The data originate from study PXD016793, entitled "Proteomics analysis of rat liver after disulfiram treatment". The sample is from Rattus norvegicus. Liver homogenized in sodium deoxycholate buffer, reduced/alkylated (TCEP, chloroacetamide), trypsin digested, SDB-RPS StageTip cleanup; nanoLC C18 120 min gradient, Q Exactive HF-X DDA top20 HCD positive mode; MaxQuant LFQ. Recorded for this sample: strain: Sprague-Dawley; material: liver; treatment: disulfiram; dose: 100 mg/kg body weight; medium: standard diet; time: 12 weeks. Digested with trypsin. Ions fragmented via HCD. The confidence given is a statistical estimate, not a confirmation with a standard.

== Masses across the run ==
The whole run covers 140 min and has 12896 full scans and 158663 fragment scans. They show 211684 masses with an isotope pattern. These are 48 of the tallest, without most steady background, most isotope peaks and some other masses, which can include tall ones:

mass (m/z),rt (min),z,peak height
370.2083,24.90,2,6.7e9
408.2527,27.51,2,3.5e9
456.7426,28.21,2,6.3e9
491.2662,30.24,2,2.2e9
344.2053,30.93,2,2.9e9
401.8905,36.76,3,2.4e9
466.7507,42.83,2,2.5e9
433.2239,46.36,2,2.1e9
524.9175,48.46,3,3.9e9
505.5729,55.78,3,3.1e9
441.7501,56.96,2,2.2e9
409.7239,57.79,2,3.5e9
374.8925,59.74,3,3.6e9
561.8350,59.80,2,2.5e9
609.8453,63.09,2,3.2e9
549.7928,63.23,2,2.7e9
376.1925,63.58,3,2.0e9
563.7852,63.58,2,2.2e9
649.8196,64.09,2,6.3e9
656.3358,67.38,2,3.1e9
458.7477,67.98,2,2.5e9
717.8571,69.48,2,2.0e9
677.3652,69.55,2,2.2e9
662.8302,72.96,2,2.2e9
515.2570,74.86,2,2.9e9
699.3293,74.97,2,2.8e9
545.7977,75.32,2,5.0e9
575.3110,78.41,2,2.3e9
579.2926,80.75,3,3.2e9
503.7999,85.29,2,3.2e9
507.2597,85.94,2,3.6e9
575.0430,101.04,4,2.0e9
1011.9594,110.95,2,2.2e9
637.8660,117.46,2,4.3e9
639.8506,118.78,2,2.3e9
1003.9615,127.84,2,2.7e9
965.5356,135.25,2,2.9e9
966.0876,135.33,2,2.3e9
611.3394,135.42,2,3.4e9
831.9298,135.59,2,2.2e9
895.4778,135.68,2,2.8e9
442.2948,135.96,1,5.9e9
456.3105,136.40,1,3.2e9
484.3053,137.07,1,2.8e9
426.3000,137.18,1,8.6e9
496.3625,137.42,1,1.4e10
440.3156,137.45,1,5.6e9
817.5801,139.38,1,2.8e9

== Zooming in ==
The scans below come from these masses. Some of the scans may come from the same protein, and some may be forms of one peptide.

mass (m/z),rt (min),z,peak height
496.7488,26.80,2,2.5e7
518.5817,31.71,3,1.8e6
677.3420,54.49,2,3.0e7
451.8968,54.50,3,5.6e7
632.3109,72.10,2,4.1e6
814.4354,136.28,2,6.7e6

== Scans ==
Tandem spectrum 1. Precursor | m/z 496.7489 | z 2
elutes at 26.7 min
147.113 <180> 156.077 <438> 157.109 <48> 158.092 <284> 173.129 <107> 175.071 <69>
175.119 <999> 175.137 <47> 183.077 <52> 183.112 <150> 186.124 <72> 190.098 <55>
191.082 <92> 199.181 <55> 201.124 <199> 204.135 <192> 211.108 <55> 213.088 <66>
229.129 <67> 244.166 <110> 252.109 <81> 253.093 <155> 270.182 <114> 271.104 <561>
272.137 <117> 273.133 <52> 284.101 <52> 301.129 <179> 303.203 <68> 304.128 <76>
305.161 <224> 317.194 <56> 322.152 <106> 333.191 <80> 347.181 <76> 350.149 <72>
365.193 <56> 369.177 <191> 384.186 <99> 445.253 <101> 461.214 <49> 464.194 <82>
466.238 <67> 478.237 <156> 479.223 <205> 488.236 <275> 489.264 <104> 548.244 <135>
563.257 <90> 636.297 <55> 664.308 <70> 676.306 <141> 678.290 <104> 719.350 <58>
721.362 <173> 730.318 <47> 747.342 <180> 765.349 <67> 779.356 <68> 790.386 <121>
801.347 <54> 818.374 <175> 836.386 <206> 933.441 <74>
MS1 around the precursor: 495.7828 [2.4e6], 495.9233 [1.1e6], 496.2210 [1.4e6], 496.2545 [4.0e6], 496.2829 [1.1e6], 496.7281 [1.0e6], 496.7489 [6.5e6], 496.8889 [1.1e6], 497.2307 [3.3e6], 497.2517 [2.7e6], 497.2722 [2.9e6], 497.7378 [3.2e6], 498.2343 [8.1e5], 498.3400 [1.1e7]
Peptide: RDFEQAAR [99%]
From: Tetratricopeptide repeat protein 36 (Ttc36, Q66H45)
Annotation:
  157.109 y1-H2O
  158.092 y1-NH3
  175.119 y1
  229.129 y2-NH3
  272.137 b2
  317.194 y3
  445.253 y4
  488.236 precursor-NH3(2+)
  548.244 b4
  676.306 b5
  719.350 a6
  721.362 y6
  730.318 b6-NH3
  747.342 b6
  790.386 a7
  801.347 b7-NH3
  818.374 b7
  836.386 y7

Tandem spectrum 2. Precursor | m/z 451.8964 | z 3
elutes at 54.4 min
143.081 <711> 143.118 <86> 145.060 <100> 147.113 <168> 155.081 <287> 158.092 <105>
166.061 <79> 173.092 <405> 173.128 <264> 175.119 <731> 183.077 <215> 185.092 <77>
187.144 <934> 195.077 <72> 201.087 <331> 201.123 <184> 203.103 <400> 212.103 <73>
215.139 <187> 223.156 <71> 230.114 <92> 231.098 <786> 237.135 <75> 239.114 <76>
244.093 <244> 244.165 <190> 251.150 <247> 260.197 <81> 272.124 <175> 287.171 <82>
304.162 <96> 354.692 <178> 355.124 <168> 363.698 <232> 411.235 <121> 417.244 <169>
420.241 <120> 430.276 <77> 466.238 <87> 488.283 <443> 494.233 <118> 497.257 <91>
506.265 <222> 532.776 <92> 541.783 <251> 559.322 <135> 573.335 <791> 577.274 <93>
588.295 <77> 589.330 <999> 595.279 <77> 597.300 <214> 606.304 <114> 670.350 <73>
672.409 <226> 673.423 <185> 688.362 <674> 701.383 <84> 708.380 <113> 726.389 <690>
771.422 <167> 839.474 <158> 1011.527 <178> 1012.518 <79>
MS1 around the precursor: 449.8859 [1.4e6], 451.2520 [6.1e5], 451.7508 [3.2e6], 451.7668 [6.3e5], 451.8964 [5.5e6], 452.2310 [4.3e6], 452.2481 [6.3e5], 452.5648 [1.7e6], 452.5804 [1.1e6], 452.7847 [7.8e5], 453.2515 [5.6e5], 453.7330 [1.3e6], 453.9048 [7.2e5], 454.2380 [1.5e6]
Peptide: AAEAGDLHTALER [99%]
From: Tetratricopeptide repeat protein 36 (Ttc36, Q66H45)
Annotation:
  143.081 b2
  155.081 internal TA-H2O
  158.092 y1-NH3
  173.092 internal TA
  175.119 y1
  183.077 internal AE-H2O
  201.087 internal AE
  223.156 internal LH-CO
  239.114 internal HT
  244.093 internal AGD
  251.150 internal LH
  272.124 b3
  304.162 y2
  354.692 y6-H2O(2+)
  363.698 y6(2+)
  411.235 y7-H2O(2+)
  417.244 y3
  420.241 y7(2+)
  488.283 y4
  497.257 y9-H2O(2+)
  506.265 y9(2+)
  532.776 y10-H2O(2+)
  541.783 y10(2+)
  589.330 y5
  597.300 y11-H2O(2+)
  606.304 y11(2+)
  708.380 y6-H2O
  726.389 y6
  839.474 y7
  1011.527 y9

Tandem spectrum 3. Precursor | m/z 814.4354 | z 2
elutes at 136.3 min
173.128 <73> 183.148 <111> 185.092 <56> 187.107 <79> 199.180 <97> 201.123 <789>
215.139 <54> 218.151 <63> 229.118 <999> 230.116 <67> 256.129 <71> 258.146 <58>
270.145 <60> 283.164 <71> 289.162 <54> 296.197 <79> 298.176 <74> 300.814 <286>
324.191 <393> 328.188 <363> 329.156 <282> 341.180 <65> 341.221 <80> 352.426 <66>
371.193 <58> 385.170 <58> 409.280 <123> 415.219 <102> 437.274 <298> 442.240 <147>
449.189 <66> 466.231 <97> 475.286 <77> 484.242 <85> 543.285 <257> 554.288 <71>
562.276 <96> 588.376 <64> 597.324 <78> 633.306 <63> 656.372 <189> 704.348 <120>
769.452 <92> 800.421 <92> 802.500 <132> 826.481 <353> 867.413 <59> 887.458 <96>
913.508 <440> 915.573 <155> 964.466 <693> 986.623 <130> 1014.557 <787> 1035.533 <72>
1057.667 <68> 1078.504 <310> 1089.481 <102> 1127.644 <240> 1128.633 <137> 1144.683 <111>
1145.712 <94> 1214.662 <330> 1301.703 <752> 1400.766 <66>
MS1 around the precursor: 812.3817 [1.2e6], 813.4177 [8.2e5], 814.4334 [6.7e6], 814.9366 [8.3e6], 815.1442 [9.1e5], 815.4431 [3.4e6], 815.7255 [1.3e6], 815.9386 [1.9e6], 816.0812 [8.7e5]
Peptide: [-17.0265]-QLVLLNPYAALC[+57.0215]NR [99%]
From: Tetratricopeptide repeat protein 36 (Ttc36, Q66H45)
Annotation:
  289.162 y2
  296.197 a3
  324.191 b3
  409.280 a4
  437.274 b4
  449.189 y3
  562.276 y4
  633.306 y5
  704.348 y6
  867.413 y7
  964.466 y8
  1078.504 y9

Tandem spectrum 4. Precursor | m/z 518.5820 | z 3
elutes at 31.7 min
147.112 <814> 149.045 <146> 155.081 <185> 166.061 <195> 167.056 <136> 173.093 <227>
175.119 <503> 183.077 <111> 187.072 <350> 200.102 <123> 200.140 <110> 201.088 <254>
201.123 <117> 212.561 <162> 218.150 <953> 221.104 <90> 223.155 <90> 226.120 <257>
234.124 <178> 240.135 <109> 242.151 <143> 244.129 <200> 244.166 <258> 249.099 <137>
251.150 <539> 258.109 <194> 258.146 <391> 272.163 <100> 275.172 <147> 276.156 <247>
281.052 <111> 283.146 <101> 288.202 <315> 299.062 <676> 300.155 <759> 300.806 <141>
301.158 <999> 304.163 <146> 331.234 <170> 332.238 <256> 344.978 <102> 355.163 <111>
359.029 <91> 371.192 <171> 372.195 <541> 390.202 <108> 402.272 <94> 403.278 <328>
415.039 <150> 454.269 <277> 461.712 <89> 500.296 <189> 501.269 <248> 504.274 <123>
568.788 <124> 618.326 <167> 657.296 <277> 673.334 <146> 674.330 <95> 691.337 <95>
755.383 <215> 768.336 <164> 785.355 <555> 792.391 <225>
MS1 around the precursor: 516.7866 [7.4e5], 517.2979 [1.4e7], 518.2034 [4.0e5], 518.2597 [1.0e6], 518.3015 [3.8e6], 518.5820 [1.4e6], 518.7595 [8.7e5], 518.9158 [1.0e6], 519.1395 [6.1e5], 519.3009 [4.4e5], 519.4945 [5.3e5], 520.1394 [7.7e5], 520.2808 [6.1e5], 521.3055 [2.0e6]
Peptide: EAAEQAAQHNSELR [90%]
From: GRIP and coiled-coil domain-containing protein 2 (Gcc2, D3ZZL9)
Annotation:
  173.093 a2
  175.119 y1
  183.077 b2-H2O
  201.088 b2
  244.129 a3
  288.202 y2
  504.274 y4
  618.326 y5
  755.383 y6

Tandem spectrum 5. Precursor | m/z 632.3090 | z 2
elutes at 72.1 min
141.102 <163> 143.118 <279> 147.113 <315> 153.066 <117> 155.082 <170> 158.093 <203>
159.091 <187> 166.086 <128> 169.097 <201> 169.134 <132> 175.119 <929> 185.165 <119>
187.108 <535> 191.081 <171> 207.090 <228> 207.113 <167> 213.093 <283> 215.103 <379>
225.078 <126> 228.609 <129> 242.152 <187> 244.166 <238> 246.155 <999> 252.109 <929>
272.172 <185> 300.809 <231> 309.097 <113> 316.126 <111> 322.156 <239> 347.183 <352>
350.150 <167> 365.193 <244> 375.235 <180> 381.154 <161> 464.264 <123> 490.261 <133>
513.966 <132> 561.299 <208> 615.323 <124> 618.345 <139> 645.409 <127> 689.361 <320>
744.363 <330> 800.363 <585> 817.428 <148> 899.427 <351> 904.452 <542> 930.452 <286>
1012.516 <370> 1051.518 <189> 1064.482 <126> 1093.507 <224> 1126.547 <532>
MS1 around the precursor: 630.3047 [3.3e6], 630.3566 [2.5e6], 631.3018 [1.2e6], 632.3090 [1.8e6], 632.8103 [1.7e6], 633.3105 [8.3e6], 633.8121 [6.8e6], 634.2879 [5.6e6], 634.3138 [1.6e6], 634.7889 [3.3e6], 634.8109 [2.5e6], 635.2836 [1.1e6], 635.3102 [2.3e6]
Peptide: HNLVFEYDAR [99%]
From: GRIP and coiled-coil domain-containing protein 2 (Gcc2, D3ZZL9)
Annotation:
  158.093 y1-NH3
  175.119 y1
  246.155 y2
  252.109 b2
  347.183 b3-H2O
  365.193 b3
  464.264 b4
  800.363 y6
  899.427 y7
  1012.516 y8
  1126.547 y9

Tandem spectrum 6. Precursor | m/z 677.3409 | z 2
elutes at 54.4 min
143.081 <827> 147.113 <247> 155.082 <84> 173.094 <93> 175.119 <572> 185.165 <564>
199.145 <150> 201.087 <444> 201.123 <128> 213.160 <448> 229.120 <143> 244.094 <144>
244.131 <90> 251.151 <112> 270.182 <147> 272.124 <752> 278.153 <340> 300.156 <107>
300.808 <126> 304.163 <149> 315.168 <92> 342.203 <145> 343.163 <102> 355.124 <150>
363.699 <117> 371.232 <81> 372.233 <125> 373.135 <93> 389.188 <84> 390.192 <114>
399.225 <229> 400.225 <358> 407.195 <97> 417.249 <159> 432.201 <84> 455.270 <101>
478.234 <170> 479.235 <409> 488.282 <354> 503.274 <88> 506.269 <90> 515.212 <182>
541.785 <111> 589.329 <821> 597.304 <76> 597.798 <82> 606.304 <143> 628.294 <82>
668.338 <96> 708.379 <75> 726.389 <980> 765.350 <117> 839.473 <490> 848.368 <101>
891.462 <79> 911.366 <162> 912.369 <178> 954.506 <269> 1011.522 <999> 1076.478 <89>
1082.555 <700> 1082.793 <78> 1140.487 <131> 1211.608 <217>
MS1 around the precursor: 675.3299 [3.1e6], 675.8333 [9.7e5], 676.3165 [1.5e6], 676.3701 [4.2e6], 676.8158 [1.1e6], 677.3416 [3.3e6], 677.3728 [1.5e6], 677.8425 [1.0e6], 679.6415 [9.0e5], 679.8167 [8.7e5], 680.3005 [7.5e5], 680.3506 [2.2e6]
The same neutral mass as scan 2, at another charge and at about the same time. The peaks in common include that scan's y5, y6, y6(2+), y7, y9, y9(2+), y10(2+) and y11(2+).
Peptide: AAEAGDLHTALER [99%]
From: Tetratricopeptide repeat protein 36 (Ttc36, Q66H45)
Annotation:
  143.081 b2
  175.119 y1
  201.087 internal AE
  201.123 internal DL-CO
  229.120 internal DL
  244.094 internal AGD
  244.131 a3
  251.151 internal LH
  272.124 b3
  304.163 y2
  315.168 a4
  343.163 b4
  363.699 y6(2+)
  373.135 internal EAGD
  400.225 y3-NH3
  417.249 y3
  488.282 y4
  506.269 y9(2+)
  515.212 b6
  541.785 y10(2+)
  589.329 y5
  597.304 y11-H2O(2+)
  597.798 y11-NH3(2+)
  606.304 y11(2+)
  628.294 b7
  668.338 precursor-H2O(2+)
  708.379 y6-H2O
  726.389 y6
  765.350 b8
  839.473 y7
  954.506 y8
  1011.522 y9
  1082.555 y10
  1211.608 y11

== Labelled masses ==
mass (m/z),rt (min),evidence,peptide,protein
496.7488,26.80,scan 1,RDFEQAAR,Ttc36
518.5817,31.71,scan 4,EAAEQAAQHNSELR,Gcc2
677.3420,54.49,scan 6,AAEAGDLHTALER,Ttc36
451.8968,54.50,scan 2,AAEAGDLHTALER,Ttc36
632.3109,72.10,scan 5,HNLVFEYDAR,Gcc2
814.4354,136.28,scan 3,[-17.0265]-QLVLLNPYAALC[+57.0215]NR,Ttc36

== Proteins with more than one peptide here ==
- Scans 1, 2, 3 and 6: 3 peptides of Tetratricopeptide repeat protein 36 (Ttc36, Q66H45). These scans cover residues 58-70, 141-148 and 157-170 of its 186 residues.
- Scans 4 and 5: 2 peptides of GRIP and coiled-coil domain-containing protein 2 (Gcc2, D3ZZL9). These scans cover residues 623-636 and 788-797 of its 1679 residues.